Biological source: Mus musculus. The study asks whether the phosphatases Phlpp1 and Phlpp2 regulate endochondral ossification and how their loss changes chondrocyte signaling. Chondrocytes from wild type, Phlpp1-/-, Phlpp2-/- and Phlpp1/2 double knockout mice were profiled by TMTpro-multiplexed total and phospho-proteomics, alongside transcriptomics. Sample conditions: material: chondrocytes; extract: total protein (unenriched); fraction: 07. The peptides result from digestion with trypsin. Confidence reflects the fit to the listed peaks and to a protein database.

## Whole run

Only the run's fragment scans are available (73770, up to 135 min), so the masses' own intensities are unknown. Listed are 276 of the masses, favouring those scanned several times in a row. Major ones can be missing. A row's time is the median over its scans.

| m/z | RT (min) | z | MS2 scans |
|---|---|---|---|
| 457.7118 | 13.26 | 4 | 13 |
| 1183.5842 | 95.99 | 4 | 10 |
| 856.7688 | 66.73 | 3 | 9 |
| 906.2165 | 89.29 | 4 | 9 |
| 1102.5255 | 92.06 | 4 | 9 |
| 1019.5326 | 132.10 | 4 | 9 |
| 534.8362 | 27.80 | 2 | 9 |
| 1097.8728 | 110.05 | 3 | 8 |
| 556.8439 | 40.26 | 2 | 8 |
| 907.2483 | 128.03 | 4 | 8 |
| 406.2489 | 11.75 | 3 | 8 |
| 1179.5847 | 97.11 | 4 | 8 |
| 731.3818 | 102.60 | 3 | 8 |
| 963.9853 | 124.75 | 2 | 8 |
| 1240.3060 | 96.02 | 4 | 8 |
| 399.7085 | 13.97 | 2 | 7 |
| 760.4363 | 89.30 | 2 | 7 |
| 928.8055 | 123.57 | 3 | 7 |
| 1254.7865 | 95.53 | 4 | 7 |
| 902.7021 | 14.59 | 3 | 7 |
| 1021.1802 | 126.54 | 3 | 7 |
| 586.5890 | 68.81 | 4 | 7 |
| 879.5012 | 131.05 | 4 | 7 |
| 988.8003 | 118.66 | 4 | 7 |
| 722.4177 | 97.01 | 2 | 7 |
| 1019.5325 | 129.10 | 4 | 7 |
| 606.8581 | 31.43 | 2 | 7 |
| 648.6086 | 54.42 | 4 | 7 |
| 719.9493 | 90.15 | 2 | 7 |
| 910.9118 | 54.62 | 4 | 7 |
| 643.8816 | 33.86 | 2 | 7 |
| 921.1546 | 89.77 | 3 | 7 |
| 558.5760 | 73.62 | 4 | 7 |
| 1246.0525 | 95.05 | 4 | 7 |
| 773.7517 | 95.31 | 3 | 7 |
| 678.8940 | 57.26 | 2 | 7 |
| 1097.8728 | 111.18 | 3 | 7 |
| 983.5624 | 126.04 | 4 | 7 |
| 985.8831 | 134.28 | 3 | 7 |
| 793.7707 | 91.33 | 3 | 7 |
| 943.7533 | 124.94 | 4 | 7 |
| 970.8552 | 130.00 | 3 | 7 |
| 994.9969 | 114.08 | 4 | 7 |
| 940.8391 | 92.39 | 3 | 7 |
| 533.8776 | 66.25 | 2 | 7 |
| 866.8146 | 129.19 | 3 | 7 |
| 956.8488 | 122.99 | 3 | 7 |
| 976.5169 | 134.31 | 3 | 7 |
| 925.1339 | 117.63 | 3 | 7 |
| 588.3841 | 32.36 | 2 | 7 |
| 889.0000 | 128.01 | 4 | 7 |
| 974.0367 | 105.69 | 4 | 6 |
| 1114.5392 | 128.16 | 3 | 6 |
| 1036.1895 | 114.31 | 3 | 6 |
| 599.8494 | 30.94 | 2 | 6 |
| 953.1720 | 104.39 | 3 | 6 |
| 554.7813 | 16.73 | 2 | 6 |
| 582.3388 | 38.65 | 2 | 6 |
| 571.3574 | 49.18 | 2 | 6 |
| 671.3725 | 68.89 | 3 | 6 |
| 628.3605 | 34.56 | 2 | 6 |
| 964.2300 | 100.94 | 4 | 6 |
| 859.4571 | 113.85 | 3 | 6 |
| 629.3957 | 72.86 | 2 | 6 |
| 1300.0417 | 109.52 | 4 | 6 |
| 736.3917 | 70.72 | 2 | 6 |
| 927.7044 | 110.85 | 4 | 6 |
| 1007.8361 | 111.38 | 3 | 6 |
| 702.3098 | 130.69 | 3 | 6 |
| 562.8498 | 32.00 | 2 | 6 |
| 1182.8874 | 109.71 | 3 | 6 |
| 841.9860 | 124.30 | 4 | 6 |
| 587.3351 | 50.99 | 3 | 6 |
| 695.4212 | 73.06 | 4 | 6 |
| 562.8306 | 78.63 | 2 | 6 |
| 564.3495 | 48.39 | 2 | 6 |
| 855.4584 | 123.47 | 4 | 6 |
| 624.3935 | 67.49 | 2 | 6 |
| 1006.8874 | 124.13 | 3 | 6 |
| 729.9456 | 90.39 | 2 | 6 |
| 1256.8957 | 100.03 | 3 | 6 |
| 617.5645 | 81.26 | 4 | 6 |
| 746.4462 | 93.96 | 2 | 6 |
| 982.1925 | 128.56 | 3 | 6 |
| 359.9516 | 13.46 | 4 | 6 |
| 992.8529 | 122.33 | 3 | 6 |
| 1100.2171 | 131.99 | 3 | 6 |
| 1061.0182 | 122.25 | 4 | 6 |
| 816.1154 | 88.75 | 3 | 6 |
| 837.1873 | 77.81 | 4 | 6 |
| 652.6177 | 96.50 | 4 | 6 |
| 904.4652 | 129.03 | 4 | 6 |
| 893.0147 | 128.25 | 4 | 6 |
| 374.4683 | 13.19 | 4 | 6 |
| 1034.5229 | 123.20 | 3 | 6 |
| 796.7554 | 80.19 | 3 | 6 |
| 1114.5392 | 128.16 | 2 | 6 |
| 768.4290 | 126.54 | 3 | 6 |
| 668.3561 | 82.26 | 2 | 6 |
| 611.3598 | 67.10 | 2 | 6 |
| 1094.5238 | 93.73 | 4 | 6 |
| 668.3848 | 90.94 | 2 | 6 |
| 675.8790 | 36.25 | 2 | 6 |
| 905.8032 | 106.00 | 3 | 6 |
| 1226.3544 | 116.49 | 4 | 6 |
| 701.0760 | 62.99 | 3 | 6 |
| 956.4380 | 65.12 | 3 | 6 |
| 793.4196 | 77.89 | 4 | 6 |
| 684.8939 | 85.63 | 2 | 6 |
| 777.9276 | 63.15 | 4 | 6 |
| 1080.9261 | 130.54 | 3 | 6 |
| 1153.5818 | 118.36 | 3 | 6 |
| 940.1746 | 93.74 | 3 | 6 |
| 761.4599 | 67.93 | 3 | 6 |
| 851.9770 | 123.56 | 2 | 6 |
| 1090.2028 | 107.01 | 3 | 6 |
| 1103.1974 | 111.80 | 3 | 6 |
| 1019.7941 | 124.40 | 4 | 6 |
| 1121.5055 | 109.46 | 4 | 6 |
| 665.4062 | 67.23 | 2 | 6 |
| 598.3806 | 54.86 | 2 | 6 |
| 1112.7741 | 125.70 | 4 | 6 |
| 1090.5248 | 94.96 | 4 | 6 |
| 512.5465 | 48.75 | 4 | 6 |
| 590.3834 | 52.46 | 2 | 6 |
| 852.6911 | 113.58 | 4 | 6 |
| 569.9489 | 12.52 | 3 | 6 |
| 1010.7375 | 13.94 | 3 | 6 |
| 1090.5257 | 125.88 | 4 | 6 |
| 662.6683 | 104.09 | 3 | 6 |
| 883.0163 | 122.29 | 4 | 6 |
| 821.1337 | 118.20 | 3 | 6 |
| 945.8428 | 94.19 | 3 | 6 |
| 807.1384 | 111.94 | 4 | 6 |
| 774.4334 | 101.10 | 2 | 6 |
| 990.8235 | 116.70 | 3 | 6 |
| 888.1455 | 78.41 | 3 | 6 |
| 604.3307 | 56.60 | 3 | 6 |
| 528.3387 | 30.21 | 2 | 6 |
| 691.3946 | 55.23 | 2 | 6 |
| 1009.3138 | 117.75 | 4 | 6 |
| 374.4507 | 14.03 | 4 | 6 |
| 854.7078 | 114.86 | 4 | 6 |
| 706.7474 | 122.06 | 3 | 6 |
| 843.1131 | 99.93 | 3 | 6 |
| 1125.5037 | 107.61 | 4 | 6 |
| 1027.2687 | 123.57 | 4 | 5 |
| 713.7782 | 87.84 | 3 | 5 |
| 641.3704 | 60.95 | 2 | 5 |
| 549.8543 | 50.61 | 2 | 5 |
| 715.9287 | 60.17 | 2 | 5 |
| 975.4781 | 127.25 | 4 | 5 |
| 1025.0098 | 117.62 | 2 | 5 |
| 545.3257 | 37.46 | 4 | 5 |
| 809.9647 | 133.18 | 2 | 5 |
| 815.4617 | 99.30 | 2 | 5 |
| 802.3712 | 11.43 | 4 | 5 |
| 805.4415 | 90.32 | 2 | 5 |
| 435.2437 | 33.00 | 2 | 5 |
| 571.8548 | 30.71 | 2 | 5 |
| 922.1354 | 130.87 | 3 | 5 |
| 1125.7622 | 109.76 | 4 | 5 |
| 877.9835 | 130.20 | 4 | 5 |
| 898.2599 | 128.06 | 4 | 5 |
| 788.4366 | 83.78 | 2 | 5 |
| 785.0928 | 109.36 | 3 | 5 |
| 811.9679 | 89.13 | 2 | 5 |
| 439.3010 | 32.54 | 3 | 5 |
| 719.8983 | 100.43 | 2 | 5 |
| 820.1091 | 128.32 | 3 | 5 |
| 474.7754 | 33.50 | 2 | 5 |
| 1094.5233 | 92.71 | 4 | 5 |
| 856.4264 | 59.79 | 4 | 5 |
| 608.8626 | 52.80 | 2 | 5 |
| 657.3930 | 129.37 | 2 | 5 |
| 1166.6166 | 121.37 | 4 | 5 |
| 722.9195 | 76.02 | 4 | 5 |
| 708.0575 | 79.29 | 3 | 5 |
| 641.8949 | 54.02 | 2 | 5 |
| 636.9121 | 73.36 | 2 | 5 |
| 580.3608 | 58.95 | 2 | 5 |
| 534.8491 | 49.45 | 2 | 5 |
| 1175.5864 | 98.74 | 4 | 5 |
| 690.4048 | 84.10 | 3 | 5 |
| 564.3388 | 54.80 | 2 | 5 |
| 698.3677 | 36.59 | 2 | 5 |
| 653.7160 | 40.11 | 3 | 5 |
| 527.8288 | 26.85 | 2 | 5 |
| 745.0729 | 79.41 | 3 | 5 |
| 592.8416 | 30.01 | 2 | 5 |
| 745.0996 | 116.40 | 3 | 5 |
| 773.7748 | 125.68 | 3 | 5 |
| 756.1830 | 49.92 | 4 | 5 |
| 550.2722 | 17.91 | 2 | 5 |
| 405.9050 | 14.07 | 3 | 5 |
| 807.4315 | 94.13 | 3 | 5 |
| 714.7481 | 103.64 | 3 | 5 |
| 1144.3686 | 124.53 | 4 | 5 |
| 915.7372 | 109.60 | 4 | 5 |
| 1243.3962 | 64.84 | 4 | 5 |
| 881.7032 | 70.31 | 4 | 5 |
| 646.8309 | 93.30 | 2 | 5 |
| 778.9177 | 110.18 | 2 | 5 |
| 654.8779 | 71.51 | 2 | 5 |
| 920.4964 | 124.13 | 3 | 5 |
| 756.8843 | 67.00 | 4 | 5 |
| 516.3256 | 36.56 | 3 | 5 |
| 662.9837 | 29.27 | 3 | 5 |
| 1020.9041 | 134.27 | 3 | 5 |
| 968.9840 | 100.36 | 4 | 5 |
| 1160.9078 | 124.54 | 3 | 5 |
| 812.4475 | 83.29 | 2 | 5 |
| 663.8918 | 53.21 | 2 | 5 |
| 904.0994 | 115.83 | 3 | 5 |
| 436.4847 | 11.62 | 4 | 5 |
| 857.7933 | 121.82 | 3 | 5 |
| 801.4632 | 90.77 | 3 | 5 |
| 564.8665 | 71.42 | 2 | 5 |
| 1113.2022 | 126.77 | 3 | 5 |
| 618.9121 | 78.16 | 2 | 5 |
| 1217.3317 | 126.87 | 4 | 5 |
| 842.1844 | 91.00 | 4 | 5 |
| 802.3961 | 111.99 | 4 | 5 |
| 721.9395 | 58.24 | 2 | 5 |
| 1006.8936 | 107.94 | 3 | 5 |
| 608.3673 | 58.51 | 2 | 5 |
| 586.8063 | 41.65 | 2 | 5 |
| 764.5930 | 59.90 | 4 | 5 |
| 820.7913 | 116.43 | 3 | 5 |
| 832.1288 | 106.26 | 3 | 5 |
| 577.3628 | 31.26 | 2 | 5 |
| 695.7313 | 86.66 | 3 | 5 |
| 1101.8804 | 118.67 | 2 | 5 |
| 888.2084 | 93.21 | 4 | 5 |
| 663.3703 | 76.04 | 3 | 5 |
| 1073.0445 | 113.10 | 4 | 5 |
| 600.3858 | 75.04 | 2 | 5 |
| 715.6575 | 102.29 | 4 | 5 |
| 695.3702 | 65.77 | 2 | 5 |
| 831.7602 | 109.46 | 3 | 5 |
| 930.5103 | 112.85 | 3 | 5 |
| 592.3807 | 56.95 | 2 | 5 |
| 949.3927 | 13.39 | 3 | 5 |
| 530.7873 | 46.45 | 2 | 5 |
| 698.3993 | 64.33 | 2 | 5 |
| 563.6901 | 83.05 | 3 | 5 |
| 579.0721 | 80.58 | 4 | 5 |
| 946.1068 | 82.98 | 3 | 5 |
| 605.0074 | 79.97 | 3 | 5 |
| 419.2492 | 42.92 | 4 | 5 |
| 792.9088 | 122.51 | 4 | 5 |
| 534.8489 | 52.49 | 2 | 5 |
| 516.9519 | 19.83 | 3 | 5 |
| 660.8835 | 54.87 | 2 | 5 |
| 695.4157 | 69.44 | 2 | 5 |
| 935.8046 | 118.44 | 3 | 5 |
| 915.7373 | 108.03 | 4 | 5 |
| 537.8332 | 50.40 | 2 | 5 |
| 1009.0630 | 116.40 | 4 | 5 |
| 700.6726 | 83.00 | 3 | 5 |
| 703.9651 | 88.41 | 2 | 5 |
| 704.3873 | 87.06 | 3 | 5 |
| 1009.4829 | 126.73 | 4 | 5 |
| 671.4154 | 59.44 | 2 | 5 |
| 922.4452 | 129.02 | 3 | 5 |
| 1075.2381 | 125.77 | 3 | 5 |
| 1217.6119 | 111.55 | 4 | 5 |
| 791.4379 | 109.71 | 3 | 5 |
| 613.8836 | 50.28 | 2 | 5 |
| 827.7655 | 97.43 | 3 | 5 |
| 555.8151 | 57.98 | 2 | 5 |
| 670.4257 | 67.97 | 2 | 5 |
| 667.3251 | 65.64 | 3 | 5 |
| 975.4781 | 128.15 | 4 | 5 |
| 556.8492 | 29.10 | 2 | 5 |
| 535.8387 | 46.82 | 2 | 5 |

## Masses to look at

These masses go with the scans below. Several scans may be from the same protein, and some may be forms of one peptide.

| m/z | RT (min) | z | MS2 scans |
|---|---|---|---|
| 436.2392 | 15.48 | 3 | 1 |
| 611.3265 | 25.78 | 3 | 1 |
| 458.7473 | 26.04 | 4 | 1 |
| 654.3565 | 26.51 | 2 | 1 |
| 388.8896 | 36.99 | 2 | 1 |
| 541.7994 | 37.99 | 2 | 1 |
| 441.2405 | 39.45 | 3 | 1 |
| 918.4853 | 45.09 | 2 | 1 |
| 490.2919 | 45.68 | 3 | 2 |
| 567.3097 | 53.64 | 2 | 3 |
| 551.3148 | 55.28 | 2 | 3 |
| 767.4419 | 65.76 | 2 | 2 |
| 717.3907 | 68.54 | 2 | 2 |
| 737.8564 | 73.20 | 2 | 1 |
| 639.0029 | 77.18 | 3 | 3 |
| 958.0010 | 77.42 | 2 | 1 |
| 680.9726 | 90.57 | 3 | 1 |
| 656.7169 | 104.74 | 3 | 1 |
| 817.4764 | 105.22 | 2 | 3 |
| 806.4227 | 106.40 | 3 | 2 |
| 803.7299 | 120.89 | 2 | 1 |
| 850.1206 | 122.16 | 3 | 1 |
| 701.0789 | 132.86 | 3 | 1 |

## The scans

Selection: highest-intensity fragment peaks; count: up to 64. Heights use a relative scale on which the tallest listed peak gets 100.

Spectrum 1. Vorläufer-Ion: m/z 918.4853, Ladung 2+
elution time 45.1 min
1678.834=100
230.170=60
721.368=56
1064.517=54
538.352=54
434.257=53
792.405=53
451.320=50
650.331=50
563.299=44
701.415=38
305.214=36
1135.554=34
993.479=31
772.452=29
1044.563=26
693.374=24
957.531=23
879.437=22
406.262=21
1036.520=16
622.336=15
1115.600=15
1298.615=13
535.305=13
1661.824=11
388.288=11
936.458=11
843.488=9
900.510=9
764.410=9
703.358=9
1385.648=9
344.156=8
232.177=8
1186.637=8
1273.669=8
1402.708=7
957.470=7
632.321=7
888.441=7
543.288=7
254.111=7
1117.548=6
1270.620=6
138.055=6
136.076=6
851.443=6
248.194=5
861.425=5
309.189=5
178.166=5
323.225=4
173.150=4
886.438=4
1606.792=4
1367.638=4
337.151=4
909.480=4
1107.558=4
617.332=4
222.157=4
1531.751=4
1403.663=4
Assignments: 136.076 immonium Y, 305.214 intact tag, 406.262 a1, 434.257 b1, 451.320 y1, 535.305 a2, 538.352 y2, 563.299 b2, 622.336 a3, 632.321 b3-H2O, 650.331 b3, 693.374 a4, 701.415 y3, 703.358 b4-H2O, 721.368 b4, 764.410 a5, 772.452 y4, 792.405 b5, 843.488 y5, 851.443 a6, 861.425 b6-H2O, 879.437 b6, 900.510 y6, 909.480 precursor-H2O^2, 936.458 b7, 957.531 y7, 993.479 b8, 1036.520 a9, 1044.563 y8, 1064.517 b9, 1107.558 a10, 1115.600 y9, 1117.548 b10-H2O, 1135.554 b10, 1186.637 y10, 1270.620 a11, 1273.669 y11, 1298.615 b11, 1367.638 b12-H2O, 1385.648 b12, 1402.708 y12
Potential peptides:
1. (tmtpro)-EESAASGGAAYSK(tmtpro) (0.99)
From: Thyroid hormone receptor-associated protein 3 (Thrap3, Q569Z6)

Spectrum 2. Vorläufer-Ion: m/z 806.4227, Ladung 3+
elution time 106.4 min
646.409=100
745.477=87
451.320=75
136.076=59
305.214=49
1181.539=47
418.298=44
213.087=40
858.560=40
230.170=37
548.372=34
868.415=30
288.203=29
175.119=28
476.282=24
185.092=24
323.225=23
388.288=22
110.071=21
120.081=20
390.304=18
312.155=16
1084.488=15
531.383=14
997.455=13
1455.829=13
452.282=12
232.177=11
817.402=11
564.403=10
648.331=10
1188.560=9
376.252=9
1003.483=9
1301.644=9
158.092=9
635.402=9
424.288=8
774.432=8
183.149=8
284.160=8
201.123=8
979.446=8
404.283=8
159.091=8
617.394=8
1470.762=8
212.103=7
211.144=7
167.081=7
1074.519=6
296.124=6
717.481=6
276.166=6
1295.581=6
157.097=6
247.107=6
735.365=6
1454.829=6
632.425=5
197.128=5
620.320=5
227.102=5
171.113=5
Assignments: 136.076 immonium Y, 157.097 internal PS-CO, 158.092 y1-NH3, 167.081 internal PS-H2O, 175.119 y1, 185.092 internal PS, 201.123 internal SL, 212.103 internal NP, 276.166 y2, 305.214 intact tag, 390.304 a1, 418.298 b1, 476.282 y4, 531.383 b2, 646.409 b3, 648.331 y6, 717.481 a4, 745.477 b4, 858.560 b5, 868.415 y8, 979.446 y9-H2O, 997.455 y9, 1084.488 y10, 1181.539 y11, 1295.581 y12
Potential peptides:
1. (tmtpro)-IIDVIYTNPSEGYGDSLTR (0.99)
From: ATP-binding cassette sub-family B member 10, mitochondrial (Abcb10, Q9JI39)

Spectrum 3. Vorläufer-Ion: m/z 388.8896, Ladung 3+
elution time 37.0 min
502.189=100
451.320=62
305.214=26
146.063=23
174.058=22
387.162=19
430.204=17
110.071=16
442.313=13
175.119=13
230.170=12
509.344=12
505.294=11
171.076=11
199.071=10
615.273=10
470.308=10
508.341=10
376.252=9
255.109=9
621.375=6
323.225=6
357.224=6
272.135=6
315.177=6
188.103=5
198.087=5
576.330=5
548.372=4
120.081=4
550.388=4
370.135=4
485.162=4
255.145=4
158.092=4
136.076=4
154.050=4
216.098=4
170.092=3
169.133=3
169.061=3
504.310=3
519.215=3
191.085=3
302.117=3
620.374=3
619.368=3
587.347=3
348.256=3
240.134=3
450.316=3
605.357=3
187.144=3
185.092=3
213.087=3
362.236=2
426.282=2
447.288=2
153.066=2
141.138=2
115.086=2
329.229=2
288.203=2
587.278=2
Assignments: 255.109 b2-NH3, 272.135 b2, 305.214 intact tag, 370.135 b3-NH3, 387.162 b3, 451.320 y1, 485.162 b4-NH3, 502.189 b4, 550.388 y2, 587.278 a5, 615.273 b5
Potential peptides:
1. DRDDIVK(tmtpro) (0.98)
From: Plasma membrane calcium-transporting ATPase 1 (Atp2b1, G5E829)

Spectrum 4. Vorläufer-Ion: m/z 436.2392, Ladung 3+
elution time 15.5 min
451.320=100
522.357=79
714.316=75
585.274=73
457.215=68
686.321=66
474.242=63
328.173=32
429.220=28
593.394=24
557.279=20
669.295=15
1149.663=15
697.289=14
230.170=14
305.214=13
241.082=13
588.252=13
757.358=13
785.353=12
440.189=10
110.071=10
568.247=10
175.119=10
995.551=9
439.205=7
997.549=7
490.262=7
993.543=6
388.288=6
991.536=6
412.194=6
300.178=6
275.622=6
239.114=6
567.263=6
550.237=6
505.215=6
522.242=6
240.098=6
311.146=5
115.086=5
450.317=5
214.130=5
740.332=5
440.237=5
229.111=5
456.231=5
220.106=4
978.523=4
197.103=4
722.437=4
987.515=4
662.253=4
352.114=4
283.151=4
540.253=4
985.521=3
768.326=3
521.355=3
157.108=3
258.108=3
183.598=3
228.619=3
Assignments: 197.103 b2-NH3, 214.130 b2, 220.106 b4-H2O^2, 229.111 b4^2, 240.098 internal EQ-H2O, 258.108 internal EQ, 300.178 a3, 305.214 intact tag, 311.146 b3-NH3, 328.173 b3, 429.220 a4, 439.205 b4-H2O, 440.189 b4-NH3, 451.320 y1, 457.215 b4, 522.357 y2, 557.279 a5, 567.263 b5-H2O, 568.247 b5-NH3, 585.274 b5, 593.394 y3, 686.321 a6, 697.289 b6-NH3, 714.316 b6, 722.437 y4, 757.358 a7, 768.326 b7-NH3, 785.353 b7
Potential peptides:
1. RGNEQEAAK(tmtpro) (0.99)
From: Thyroid hormone receptor-associated protein 3 (Thrap3, Q569Z6)

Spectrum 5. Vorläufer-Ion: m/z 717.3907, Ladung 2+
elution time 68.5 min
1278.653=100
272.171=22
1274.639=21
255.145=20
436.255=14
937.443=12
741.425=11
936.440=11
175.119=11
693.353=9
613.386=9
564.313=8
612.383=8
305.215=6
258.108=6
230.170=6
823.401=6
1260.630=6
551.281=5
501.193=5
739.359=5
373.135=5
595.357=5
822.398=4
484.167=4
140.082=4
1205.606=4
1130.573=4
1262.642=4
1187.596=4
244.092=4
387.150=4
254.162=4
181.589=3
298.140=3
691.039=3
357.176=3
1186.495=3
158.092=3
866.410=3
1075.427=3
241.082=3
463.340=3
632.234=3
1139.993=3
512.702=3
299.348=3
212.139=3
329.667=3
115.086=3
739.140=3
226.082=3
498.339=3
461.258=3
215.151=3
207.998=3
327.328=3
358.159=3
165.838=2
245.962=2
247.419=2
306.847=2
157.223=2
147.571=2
Assignments: 158.092 y1-NH3, 175.119 y1, 254.162 y2-H2O, 255.145 y2-NH3, 272.171 y2, 305.215 intact tag, 357.176 internal ENI, 373.135 internal EEN, 387.150 internal QEE, 436.255 b1, 498.339 y4, 501.193 internal QEEN, 564.313 b2, 595.357 y5-NH3, 612.383 y5, 693.353 b3, 741.425 y6, 822.398 b4, 936.440 b5, 937.443 b5 M+1
Potential peptides:
1. (tmtpro)-MQEENIIPR (0.99)
From: Leucine-rich PPR motif-containing protein, mitochondrial (Lrpprc, Q6PB66)

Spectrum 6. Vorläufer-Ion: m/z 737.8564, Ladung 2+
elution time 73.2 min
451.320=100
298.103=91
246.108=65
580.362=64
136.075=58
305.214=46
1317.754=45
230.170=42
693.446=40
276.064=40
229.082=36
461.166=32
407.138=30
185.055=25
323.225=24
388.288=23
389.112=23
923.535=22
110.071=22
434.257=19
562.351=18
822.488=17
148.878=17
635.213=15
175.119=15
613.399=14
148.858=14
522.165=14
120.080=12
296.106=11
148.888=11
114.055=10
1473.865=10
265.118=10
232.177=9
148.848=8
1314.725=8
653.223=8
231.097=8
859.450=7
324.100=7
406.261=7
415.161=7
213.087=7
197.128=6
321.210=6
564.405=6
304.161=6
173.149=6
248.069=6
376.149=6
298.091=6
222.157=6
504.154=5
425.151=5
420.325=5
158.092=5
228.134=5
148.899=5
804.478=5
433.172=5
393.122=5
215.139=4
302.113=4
Assignments: 114.055 b1, 136.075 immonium Y, 229.082 b2, 305.214 intact tag, 389.112 b3, 407.138 internal C(cam)YT-H2O, 425.151 internal C(cam)YT, 451.320 y1, 562.351 y2-H2O, 580.362 y2, 635.213 b5-H2O, 653.223 b5, 693.446 y3, 804.478 y4-H2O, 822.488 y4, 923.535 y5
Potential peptides:
1. (ac)-ADC(cam)YTELEK(tmtpro) (0.99)
From: Protein S100-A16 (S100a16, Q9D708)

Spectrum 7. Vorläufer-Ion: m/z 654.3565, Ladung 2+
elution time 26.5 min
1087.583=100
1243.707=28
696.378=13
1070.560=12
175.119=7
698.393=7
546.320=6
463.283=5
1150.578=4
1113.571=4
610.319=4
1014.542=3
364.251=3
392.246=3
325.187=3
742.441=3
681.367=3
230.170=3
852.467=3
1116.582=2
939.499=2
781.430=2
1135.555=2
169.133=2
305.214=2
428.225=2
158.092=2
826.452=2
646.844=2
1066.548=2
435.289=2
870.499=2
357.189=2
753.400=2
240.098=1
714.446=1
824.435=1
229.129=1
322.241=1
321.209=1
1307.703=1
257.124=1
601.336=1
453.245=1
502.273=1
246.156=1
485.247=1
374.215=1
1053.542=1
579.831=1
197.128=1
Assignments: 158.092 y1-NH3, 175.119 y1, 229.129 y2-NH3, 246.156 y2, 305.214 intact tag, 357.189 y3-NH3, 364.251 a1, 374.215 y3, 392.246 b1, 435.289 a2, 463.283 b2, 485.247 y4-NH3, 502.273 y4, 546.320 b3-CH4SO, 601.336 y5, 610.319 b3, 681.367 y6-NH3, 698.393 y6, 742.441 b5-CH4SO, 781.430 y7-CH4SO, 852.467 y8-CH4SO, 870.499 b6-CH4SO, 1307.703 precursor
Potential peptides:
1. (tmtpro)-SAM(ox)PVQQAR (0.99)
From: Protein transport protein Sec23B (Sec23b, Q9D662)

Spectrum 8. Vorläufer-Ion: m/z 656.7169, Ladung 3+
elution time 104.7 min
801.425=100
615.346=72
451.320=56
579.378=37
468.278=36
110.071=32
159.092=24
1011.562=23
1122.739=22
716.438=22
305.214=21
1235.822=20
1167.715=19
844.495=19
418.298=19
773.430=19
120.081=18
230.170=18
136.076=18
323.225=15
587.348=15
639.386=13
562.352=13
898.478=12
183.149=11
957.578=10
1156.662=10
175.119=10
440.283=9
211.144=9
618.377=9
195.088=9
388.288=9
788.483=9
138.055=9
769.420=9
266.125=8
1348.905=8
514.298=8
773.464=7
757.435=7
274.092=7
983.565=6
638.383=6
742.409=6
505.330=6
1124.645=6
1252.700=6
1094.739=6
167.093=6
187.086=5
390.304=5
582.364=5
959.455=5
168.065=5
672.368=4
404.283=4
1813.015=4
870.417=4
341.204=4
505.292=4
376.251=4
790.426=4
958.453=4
Assignments: 110.071 immonium H, 120.081 immonium F, 136.076 immonium Y, 159.092 immonium W, 167.093 internal GH-CO, 183.149 internal PL-CO, 195.088 internal GH, 211.144 internal PL, 266.125 internal HQ, 305.214 intact tag, 440.283 a1, 451.320 y1, 468.278 b1, 562.352 y2-NH3, 579.378 y2, 587.348 a2, 615.346 b2, 716.438 y3, 773.430 a3, 773.464 y4, 801.425 b3, 844.495 y5, 898.478 b4, 957.578 y6, 983.565 a5, 1011.562 b5, 1124.645 b6, 1167.715 y8, 1252.700 b8
Potential peptides:
1. (tmtpro)-YFWPLLAGHQK(tmtpro) (0.99)
From: Leucine-rich PPR motif-containing protein, mitochondrial (Lrpprc, Q6PB66)

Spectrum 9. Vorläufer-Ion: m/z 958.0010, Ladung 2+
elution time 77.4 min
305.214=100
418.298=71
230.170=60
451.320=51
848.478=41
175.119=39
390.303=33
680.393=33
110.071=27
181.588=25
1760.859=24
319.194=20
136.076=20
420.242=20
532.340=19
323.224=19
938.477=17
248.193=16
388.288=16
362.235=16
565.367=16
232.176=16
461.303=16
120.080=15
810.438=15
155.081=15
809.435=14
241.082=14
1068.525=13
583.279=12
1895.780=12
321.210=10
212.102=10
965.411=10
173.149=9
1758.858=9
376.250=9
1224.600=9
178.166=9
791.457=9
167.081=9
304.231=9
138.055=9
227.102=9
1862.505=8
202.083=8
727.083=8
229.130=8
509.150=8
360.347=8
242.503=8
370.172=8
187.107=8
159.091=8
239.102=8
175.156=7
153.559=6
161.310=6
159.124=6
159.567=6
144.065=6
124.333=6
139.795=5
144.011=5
Assignments: 120.080 immonium F, 305.214 intact tag, 390.303 a1, 418.298 b1, 451.320 y1, 565.367 b2, 680.393 b3, 791.457 y4, 809.435 b4, 810.438 b4 M+1, 848.478 y5, 938.477 b5
Potential peptides:
1. (tmtpro)-LFDEEEGPNEK(tmtpro) (0.99)
From: 17S U2 SnRNP complex component HTATSF1 (Htatsf1, Q8BGC0)

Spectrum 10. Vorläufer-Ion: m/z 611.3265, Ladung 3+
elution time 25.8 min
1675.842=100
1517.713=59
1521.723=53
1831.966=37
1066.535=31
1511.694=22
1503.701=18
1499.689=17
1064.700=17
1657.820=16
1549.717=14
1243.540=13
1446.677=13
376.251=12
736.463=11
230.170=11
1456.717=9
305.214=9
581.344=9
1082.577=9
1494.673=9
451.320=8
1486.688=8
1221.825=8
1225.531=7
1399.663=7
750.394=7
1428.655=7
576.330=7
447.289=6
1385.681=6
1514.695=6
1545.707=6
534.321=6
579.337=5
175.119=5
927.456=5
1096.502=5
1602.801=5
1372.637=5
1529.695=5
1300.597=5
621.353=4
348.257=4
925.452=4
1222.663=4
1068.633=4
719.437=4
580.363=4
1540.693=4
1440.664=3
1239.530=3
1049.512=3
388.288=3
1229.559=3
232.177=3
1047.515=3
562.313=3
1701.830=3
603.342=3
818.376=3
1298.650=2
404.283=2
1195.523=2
Assignments: 305.214 intact tag, 348.257 a1, 376.251 b1, 447.289 b2, 451.320 y1, 534.321 b3, 580.363 y2, 603.342 b4-H2O, 621.353 b4, 719.437 y3-NH3, 736.463 y3, 750.394 b5, 1082.577 y7, 1096.502 b9, 1298.650 y9, 1385.681 y10, 1456.717 y11, 1831.966 precursor
Potential peptides:
1. (tmtpro)-AASSESSGDREK(tmtpro) (0.90)
From: Splicing factor 3B subunit 2 (Sf3b2, Q3UJB0)

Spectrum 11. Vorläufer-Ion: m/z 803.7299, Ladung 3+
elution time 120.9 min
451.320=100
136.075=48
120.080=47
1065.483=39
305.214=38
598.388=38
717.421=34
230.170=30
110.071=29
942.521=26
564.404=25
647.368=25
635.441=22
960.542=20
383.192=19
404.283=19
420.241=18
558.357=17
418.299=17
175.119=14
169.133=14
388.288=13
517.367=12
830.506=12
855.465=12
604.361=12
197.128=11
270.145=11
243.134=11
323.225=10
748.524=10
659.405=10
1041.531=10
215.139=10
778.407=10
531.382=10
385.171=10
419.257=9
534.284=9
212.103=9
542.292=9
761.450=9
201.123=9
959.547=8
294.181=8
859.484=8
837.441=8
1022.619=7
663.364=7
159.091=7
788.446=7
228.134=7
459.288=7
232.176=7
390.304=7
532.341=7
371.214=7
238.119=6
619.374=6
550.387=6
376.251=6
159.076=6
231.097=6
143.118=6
Assignments: 120.080 immonium F, 136.075 immonium Y, 305.214 intact tag, 420.241 b1, 451.320 y1, 534.284 b2, 598.388 y2, 619.374 a3, 647.368 b3, 761.450 y3, 778.407 b4, 1065.483 b7
Potential peptides:
1. (tmtpro)-N(deam)NLMGDDIFC(cam)YYFK(tmtpro) (0.75)
2. (tmtpro)-NN(deam)LMGDDIFC(cam)YYFK(tmtpro) (0.20)
From: Protein O-glucosyltransferase 2 (Poglut2, Q9JHP7)

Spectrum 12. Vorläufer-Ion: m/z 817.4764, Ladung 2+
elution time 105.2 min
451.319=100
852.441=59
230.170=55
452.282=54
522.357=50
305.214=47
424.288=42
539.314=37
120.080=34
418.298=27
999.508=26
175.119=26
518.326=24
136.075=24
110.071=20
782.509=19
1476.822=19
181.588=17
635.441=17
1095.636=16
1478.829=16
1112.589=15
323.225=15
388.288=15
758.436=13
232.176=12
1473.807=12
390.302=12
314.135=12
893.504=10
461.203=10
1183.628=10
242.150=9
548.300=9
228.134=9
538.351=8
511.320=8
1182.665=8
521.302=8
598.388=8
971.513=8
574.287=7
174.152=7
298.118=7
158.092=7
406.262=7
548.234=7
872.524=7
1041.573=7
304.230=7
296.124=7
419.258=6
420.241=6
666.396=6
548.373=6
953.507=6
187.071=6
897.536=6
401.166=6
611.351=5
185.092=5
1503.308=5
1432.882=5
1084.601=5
Assignments: 120.080 immonium F, 185.092 internal SP, 296.124 internal PTD-H2O, 305.214 intact tag, 314.135 internal PTD, 401.166 internal SPTD, 424.288 a1, 451.319 y1, 452.282 b1, 461.203 internal PTDF, 511.320 a2, 521.302 b2-H2O, 522.357 y2, 539.314 b2, 574.287 internal PTDFL, 635.441 y3, 782.509 y4, 852.441 b5, 897.536 y5, 971.513 a6, 999.508 b6, 1084.601 a7, 1095.636 y7, 1112.589 b7, 1182.665 y8, 1183.628 b8
Potential peptides:
1. (tmtpro)-FSPTDFLAK(tmtpro) (0.99)
From: Leucine-rich PPR motif-containing protein, mitochondrial (Lrpprc, Q6PB66)

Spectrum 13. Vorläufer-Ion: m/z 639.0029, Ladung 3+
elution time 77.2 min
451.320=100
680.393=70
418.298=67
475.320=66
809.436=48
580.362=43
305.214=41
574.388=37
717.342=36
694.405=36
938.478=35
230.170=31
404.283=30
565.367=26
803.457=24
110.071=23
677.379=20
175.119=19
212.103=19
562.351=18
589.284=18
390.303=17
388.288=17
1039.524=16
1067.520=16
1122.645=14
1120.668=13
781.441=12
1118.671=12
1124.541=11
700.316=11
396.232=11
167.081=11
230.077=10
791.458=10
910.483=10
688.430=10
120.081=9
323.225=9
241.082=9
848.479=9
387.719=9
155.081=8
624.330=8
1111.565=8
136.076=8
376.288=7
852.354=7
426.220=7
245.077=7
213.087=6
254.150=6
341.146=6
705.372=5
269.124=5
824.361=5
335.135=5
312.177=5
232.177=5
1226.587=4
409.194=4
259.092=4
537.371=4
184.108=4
Same neutral mass as scan 9, at another charge and at about the same time. Shared peaks include that scan's b1, b2, b3, b4, b5, y1, y4 and y5.
Assignments: 120.081 immonium F, 155.081 internal GP, 184.108 internal PN-CO, 212.103 internal PN, 241.082 internal EE-H2O, 245.077 internal DE, 259.092 internal EE, 269.124 internal GPN, 305.214 intact tag, 341.146 internal PNE, 387.719 y4-NH3^2, 390.303 a1, 396.232 y4^2, 418.298 b1, 451.320 y1, 537.371 a2, 562.351 y2-H2O, 565.367 b2, 580.362 y2, 677.379 y3-NH3, 680.393 b3, 694.405 y3, 781.441 a4, 791.458 y4, 809.436 b4, 848.479 y5, 910.483 a5, 938.478 b5, 1039.524 a6, 1067.520 b6, 1124.541 b7
Potential peptides:
1. (tmtpro)-LFDEEEGPNEK(tmtpro) (0.99)
From: 17S U2 SnRNP complex component HTATSF1 (Htatsf1, Q8BGC0)

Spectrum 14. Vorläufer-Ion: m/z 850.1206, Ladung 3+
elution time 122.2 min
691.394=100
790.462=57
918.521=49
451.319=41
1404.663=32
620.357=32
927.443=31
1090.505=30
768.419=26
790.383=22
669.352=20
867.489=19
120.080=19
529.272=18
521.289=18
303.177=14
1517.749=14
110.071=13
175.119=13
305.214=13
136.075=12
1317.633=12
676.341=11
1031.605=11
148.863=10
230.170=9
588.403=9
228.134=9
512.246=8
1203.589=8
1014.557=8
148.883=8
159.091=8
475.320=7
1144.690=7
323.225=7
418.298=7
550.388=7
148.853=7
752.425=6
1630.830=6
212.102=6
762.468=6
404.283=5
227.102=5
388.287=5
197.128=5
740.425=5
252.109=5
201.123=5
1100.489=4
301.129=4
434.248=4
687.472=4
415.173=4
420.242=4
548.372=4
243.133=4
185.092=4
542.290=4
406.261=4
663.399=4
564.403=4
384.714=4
Assignments: 110.071 immonium H, 120.080 immonium F, 136.075 immonium Y, 175.119 y1, 201.123 internal IS, 227.102 internal PE, 228.134 internal VQ, 252.109 internal HN, 301.129 internal YH, 303.177 y2, 305.214 intact tag, 406.261 b1, 415.173 internal YHN, 512.246 y4-NH3, 521.289 b2, 529.272 y4, 620.357 b3, 663.399 a4, 676.341 y5, 691.394 b4, 762.468 a5, 790.383 y6, 790.462 b5, 918.521 b6, 927.443 y7, 1031.605 b7, 1090.505 y8, 1144.690 b8, 1203.589 y9, 1317.633 y10, 1404.663 y11, 1517.749 y12, 1630.830 y13
Potential peptides:
1. (tmtpro)-TDVAVQIISNIYHNFPEQR (0.99)
From: RNA helicase aquarius (Aqr, Q8CFQ3)

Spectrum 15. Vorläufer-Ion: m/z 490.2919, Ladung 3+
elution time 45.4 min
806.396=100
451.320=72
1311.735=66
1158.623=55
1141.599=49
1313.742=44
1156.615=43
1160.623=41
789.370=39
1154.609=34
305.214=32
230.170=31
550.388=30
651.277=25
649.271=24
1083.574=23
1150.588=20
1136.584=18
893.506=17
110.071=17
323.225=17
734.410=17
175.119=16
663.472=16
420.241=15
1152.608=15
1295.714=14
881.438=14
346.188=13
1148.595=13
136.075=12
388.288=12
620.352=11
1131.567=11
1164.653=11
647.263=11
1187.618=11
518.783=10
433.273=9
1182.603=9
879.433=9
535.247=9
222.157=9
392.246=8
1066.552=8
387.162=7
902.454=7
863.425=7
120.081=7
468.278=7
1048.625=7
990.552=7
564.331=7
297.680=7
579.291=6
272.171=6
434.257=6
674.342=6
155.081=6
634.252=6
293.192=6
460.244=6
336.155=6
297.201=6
Relative to scan 3, this peptide measures about 304.21 Da heavier. Shared peaks include scan 3's y1 and y2. Shifted by that mass: scan 3's b4 to 806.396.
Assignments: 305.214 intact tag, 346.188 b3^2, 387.162 internal RDD, 392.246 a1, 420.241 b1, 451.320 y1, 460.244 b5^2, 550.388 y2, 663.472 y3, 674.342 b3-NH3, 789.370 b4-NH3, 806.396 b4, 902.454 b5-NH3
Potential peptides:
1. (tmtpro)-DRDDIVK(tmtpro) (0.99)
From: Plasma membrane calcium-transporting ATPase 1 (Atp2b1, G5E829)

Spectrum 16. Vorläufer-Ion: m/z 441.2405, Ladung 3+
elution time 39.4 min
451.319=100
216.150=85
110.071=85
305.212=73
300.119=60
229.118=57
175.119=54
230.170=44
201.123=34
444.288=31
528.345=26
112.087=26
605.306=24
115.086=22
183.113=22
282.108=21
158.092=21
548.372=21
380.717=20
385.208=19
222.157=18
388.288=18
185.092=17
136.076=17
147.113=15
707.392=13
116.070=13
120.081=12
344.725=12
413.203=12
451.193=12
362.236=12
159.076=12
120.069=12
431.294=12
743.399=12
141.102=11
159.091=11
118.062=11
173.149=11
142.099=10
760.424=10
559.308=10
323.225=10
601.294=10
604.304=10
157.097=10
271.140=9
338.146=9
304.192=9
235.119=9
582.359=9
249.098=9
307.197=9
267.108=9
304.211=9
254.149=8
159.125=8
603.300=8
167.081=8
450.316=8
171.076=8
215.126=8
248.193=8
Assignments: 110.071 immonium H, 157.097 a2, 167.081 b2-H2O, 185.092 b2, 305.212 intact tag, 451.193 b4, 451.319 y1, 548.372 y2
Potential peptides:
1. (ac)-AAEHPEPPK(tmtpro) (0.95)
From: Splicing factor 3B subunit 2 (Sf3b2, Q3UJB0)

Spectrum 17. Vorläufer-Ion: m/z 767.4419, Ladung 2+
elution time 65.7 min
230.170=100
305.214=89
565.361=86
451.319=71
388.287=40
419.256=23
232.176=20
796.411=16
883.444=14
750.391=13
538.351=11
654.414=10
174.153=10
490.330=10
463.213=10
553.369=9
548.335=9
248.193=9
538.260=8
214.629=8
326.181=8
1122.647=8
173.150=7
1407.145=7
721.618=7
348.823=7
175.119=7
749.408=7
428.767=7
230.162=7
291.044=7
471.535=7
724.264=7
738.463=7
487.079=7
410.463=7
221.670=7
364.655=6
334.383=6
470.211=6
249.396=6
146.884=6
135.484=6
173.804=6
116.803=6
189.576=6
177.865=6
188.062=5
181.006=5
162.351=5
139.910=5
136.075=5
Assignments: 136.075 immonium Y, 305.214 intact tag, 419.256 b1, 451.319 y1, 490.330 a2, 538.351 y2, 738.463 y4, 796.411 b4, 883.444 b5
Potential peptides:
1. (tmtpro)-NVYDSISK(tmtpro) (0.75)
2. anything else (0.25)
From: Plasma membrane calcium-transporting ATPase 1 (Atp2b1, G5E829) (or a close relative), if the peptide is right

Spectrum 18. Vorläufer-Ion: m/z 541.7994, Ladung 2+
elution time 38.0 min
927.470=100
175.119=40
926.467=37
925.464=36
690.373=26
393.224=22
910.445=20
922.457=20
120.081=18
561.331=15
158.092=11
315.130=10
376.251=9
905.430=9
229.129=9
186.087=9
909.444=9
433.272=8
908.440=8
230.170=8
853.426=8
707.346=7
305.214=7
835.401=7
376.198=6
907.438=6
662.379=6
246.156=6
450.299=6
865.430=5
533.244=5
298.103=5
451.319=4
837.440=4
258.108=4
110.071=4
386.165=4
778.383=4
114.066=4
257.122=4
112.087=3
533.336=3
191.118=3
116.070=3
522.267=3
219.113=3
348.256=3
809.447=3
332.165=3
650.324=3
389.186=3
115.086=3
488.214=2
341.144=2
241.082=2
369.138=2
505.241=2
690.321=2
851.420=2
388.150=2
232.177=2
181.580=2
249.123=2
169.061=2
Assignments: 112.087 immonium R-NH3, 120.081 immonium F, 158.092 y1-NH3, 175.119 y1, 229.129 y2-NH3, 246.156 y2, 305.214 intact tag, 315.130 internal GQE, 348.256 a1, 376.198 y3-NH3, 376.251 b1, 393.224 y3, 433.272 b2, 505.241 y4-NH3, 522.267 y4, 533.336 a3, 561.331 b3, 650.324 y5, 662.379 a4, 690.321 y6-NH3, 690.373 b4, 707.346 y6, 809.447 a5, 837.440 b5
Potential peptides:
1. (tmtpro)-AGQEFAR (0.99)
From: Protein O-glucosyltransferase 2 (Poglut2, Q9JHP7)

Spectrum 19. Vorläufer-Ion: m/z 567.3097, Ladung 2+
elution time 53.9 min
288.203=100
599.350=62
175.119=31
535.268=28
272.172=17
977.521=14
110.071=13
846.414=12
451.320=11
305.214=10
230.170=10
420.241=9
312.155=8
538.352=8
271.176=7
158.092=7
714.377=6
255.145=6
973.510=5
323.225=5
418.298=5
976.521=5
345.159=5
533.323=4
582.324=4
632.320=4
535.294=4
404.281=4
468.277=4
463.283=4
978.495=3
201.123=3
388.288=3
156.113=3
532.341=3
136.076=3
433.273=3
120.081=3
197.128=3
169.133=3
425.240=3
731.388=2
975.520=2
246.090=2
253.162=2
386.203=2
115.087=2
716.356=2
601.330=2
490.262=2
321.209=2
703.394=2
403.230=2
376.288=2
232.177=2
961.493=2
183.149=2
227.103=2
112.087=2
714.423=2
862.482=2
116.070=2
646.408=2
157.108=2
Assignments: 112.087 immonium R-NH3, 157.108 y1-H2O, 158.092 y1-NH3, 169.133 internal PV-CO, 175.119 y1, 197.128 internal PV, 271.176 y2-NH3, 288.203 y2, 305.214 intact tag, 312.155 internal DPV, 386.203 y3-NH3, 403.230 y3, 420.241 b1, 425.240 internal PVDL, 535.268 b2, 582.324 y5-NH3, 599.350 y5, 632.320 b3, 703.394 a4, 714.377 y6, 731.388 b4, 846.414 b5
Potential peptides:
1. (tmtpro)-DDPVDLR (0.99)
From: Thyroid hormone receptor-associated protein 3 (Thrap3, Q569Z6)

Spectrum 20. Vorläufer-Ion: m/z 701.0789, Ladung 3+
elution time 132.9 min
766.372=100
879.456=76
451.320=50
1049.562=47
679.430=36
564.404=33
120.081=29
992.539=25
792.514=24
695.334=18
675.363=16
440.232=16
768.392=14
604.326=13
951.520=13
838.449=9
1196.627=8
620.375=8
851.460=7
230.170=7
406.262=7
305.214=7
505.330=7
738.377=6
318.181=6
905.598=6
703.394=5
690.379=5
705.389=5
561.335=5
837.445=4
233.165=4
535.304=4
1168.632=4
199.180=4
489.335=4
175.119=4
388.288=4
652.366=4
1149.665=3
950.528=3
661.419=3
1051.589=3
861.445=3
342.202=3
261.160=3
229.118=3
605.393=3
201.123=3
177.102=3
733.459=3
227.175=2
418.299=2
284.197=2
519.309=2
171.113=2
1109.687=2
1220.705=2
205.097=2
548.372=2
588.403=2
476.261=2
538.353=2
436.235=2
Assignments: 120.081 immonium F, 171.113 internal LG, 177.102 internal GF-CO, 199.180 internal LL-CO, 201.123 internal LD-CO, 205.097 internal GF, 227.175 internal LL, 229.118 internal LD, 233.165 internal FL-CO, 261.160 internal FL, 284.197 internal LLG, 305.214 intact tag, 318.181 internal LGF, 342.202 internal LLD, 406.262 b1, 451.320 y1, 535.304 b2, 564.404 y2, 661.419 y3-H2O, 679.430 y3, 695.334 b3, 738.377 a4, 766.372 b4, 792.514 y4, 851.460 a5, 861.445 b5-H2O, 879.456 b5, 905.598 y5, 992.539 b6, 1049.562 b7, 1109.687 y7, 1168.632 a8, 1196.627 b8
Potential peptides:
1. (tmtpro)-TEC(cam)ALLGFLLDLK(tmtpro) (0.99)
From: Plasma membrane calcium-transporting ATPase 1 (Atp2b1, G5E829)

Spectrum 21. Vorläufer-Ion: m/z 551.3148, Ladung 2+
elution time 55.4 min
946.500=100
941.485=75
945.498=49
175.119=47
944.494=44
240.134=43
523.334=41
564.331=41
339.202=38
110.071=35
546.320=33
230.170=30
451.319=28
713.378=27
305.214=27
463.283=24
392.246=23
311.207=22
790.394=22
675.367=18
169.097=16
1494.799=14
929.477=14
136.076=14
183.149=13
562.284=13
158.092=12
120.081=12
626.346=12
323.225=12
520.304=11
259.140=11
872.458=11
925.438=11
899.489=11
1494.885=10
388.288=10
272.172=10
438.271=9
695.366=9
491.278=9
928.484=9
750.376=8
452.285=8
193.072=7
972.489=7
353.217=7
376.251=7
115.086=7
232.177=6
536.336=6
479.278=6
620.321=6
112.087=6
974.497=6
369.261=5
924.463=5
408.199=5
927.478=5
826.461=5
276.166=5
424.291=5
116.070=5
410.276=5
Assignments: 112.087 immonium R-NH3, 120.081 immonium F, 158.092 y1-NH3, 175.119 y1, 259.140 y2-NH3, 276.166 y2, 305.214 intact tag, 392.246 b1, 479.278 b2, 626.346 b3, 695.366 b4-H2O, 713.378 b4, 826.461 b5
Potential peptides:
1. (tmtpro)-SSFSITR (0.90)
From: Thyroid hormone receptor-associated protein 3 (Thrap3, Q569Z6)

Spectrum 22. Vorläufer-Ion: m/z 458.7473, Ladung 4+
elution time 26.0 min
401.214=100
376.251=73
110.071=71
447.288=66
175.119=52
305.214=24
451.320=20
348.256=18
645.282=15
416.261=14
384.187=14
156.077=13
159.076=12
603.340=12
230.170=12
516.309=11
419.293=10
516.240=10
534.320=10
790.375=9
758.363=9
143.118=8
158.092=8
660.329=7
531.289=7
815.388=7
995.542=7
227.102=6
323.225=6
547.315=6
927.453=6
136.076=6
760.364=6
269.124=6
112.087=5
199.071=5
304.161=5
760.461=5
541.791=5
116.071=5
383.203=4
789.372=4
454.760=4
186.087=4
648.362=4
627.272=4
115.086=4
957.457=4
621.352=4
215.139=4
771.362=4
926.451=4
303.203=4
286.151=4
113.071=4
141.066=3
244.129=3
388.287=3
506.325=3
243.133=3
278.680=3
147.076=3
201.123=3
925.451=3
The same neutral mass as scan 10, at another charge and at about the same time. Shared peaks include that scan's b1, b2, b3, b4 and y1.
Assignments: 112.087 immonium R-NH3, 305.214 intact tag, 348.256 a1, 376.251 b1, 419.293 a2, 447.288 b2, 451.320 y1, 454.760 y5^2, 506.325 a3, 516.309 b3-H2O, 534.320 b3, 541.791 y7^2, 603.340 b4-H2O, 621.352 b4, 995.542 y6
Potential peptides:
1. (tmtpro)-AASSESSGDREK(tmtpro) (0.99)
From: Splicing factor 3B subunit 2 (Sf3b2, Q3UJB0)

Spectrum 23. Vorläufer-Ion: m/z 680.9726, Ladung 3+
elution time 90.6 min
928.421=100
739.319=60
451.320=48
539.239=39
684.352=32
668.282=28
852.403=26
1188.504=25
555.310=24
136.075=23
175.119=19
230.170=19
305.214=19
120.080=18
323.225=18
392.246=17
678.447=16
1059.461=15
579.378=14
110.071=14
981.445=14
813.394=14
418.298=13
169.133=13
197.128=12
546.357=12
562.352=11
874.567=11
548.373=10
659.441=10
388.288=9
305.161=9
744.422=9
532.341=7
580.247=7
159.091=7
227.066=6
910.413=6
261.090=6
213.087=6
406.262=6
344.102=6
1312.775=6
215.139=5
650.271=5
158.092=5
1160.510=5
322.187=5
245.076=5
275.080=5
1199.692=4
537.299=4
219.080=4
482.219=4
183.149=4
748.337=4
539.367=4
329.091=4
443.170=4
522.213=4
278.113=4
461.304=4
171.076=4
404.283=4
Assignments: 120.080 immonium F, 136.075 immonium Y, 158.092 y1-NH3, 175.119 y1, 227.066 internal ED-H2O, 245.076 internal ED, 261.090 internal ME, 305.161 y2-NH3, 305.214 intact tag, 322.187 y2, 392.246 b1, 482.219 y3, 522.213 y4-NH3, 537.299 b2-H2O, 539.239 y4, 555.310 b2, 650.271 y5-H2O, 668.282 y5, 684.352 b3, 739.319 y6, 813.394 b4, 852.403 y7, 910.413 b5-H2O, 928.421 b5, 981.445 y8, 1059.461 b6, 1160.510 a7, 1188.504 b7
Potential peptides:
1. (tmtpro)-SYEEDMEIAEGC(cam)FR isolated at M+1 (0.99)
From: RNA helicase aquarius (Aqr, Q8CFQ3)

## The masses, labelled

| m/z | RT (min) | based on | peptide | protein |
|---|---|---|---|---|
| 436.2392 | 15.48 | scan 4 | RGNEQEAAK(tmtpro) | Thrap3 |
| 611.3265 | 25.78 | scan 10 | (tmtpro)-AASSESSGDREK(tmtpro) | Sf3b2 |
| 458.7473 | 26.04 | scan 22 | (tmtpro)-AASSESSGDREK(tmtpro) | Sf3b2 |
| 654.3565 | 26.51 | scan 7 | (tmtpro)-SAM(ox)PVQQAR | Sec23b |
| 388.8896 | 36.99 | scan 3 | DRDDIVK(tmtpro) | Atp2b1 |
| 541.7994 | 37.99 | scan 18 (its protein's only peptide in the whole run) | (tmtpro)-AGQEFAR | Poglut2 (rests on one peptide) |
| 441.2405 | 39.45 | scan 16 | (ac)-AAEHPEPPK(tmtpro) | Sf3b2 |
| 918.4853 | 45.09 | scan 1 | (tmtpro)-EESAASGGAAYSK(tmtpro) | Thrap3 |
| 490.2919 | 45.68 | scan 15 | (tmtpro)-DRDDIVK(tmtpro) | Atp2b1 |
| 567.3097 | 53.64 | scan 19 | (tmtpro)-DDPVDLR | Thrap3 |
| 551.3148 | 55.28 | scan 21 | (tmtpro)-SSFSITR | Thrap3 |
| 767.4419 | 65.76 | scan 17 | (tmtpro)-NVYDSISK(tmtpro) (uncertain) | Atp2b1 (or a close relative), if the peptide is right |
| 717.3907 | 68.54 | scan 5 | (tmtpro)-MQEENIIPR | Lrpprc |
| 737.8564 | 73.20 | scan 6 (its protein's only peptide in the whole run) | (ac)-ADC(cam)YTELEK(tmtpro) | S100a16 (rests on one peptide) |
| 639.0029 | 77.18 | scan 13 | (tmtpro)-LFDEEEGPNEK(tmtpro) | Htatsf1 |
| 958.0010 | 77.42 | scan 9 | (tmtpro)-LFDEEEGPNEK(tmtpro) | Htatsf1 |
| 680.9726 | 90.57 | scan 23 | (tmtpro)-SYEEDMEIAEGC(cam)FR isolated at M+1 | Aqr |
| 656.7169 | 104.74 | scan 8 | (tmtpro)-YFWPLLAGHQK(tmtpro) | Lrpprc |
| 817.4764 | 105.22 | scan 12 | (tmtpro)-FSPTDFLAK(tmtpro) | Lrpprc |
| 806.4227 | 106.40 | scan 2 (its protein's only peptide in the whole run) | (tmtpro)-IIDVIYTNPSEGYGDSLTR | Abcb10 (rests on one peptide) |
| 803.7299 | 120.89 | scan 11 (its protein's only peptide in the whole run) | (tmtpro)-N(deam)NLMGDDIFC(cam)YYFK(tmtpro) (site uncertain) | Poglut2 (rests on one peptide) |
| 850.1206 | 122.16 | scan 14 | (tmtpro)-TDVAVQIISNIYHNFPEQR | Aqr |
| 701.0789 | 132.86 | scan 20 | (tmtpro)-TEC(cam)ALLGFLLDLK(tmtpro) | Atp2b1 |

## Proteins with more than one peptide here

- Scans 1, 4, 19 and 21: 4 peptides of Thyroid hormone receptor-associated protein 3 (Thrap3, Q569Z6). These scans cover residues 334-346, 556-562, 657-665 and 709-715 of its 951 residues.
- Scans 3, 15 and 20: 2 peptides of Plasma membrane calcium-transporting ATPase 1 (Atp2b1, G5E829). These scans cover residues 545-557 and 628-634 of its 1220 residues. Scan 17 may belong here too.
- Scans 5, 8 and 12: 3 peptides of Leucine-rich PPR motif-containing protein, mitochondrial (Lrpprc, Q6PB66). These scans cover residues 178-186, 440-450 and 980-988 of its 1392 residues.
- Scans 10, 16 and 22: 2 peptides of Splicing factor 3B subunit 2 (Sf3b2, Q3UJB0). These scans cover residues 2-10 and 324-335 of its 878 residues.
- Scans 11 and 18: 2 peptides of Protein O-glucosyltransferase 2 (Poglut2, Q9JHP7). These scans cover residues 438-458 of its 502 residues.
- Scans 14 and 23: 2 peptides of RNA helicase aquarius (Aqr, Q8CFQ3). These scans cover residues 830-848 and 990-1003 of its 1481 residues.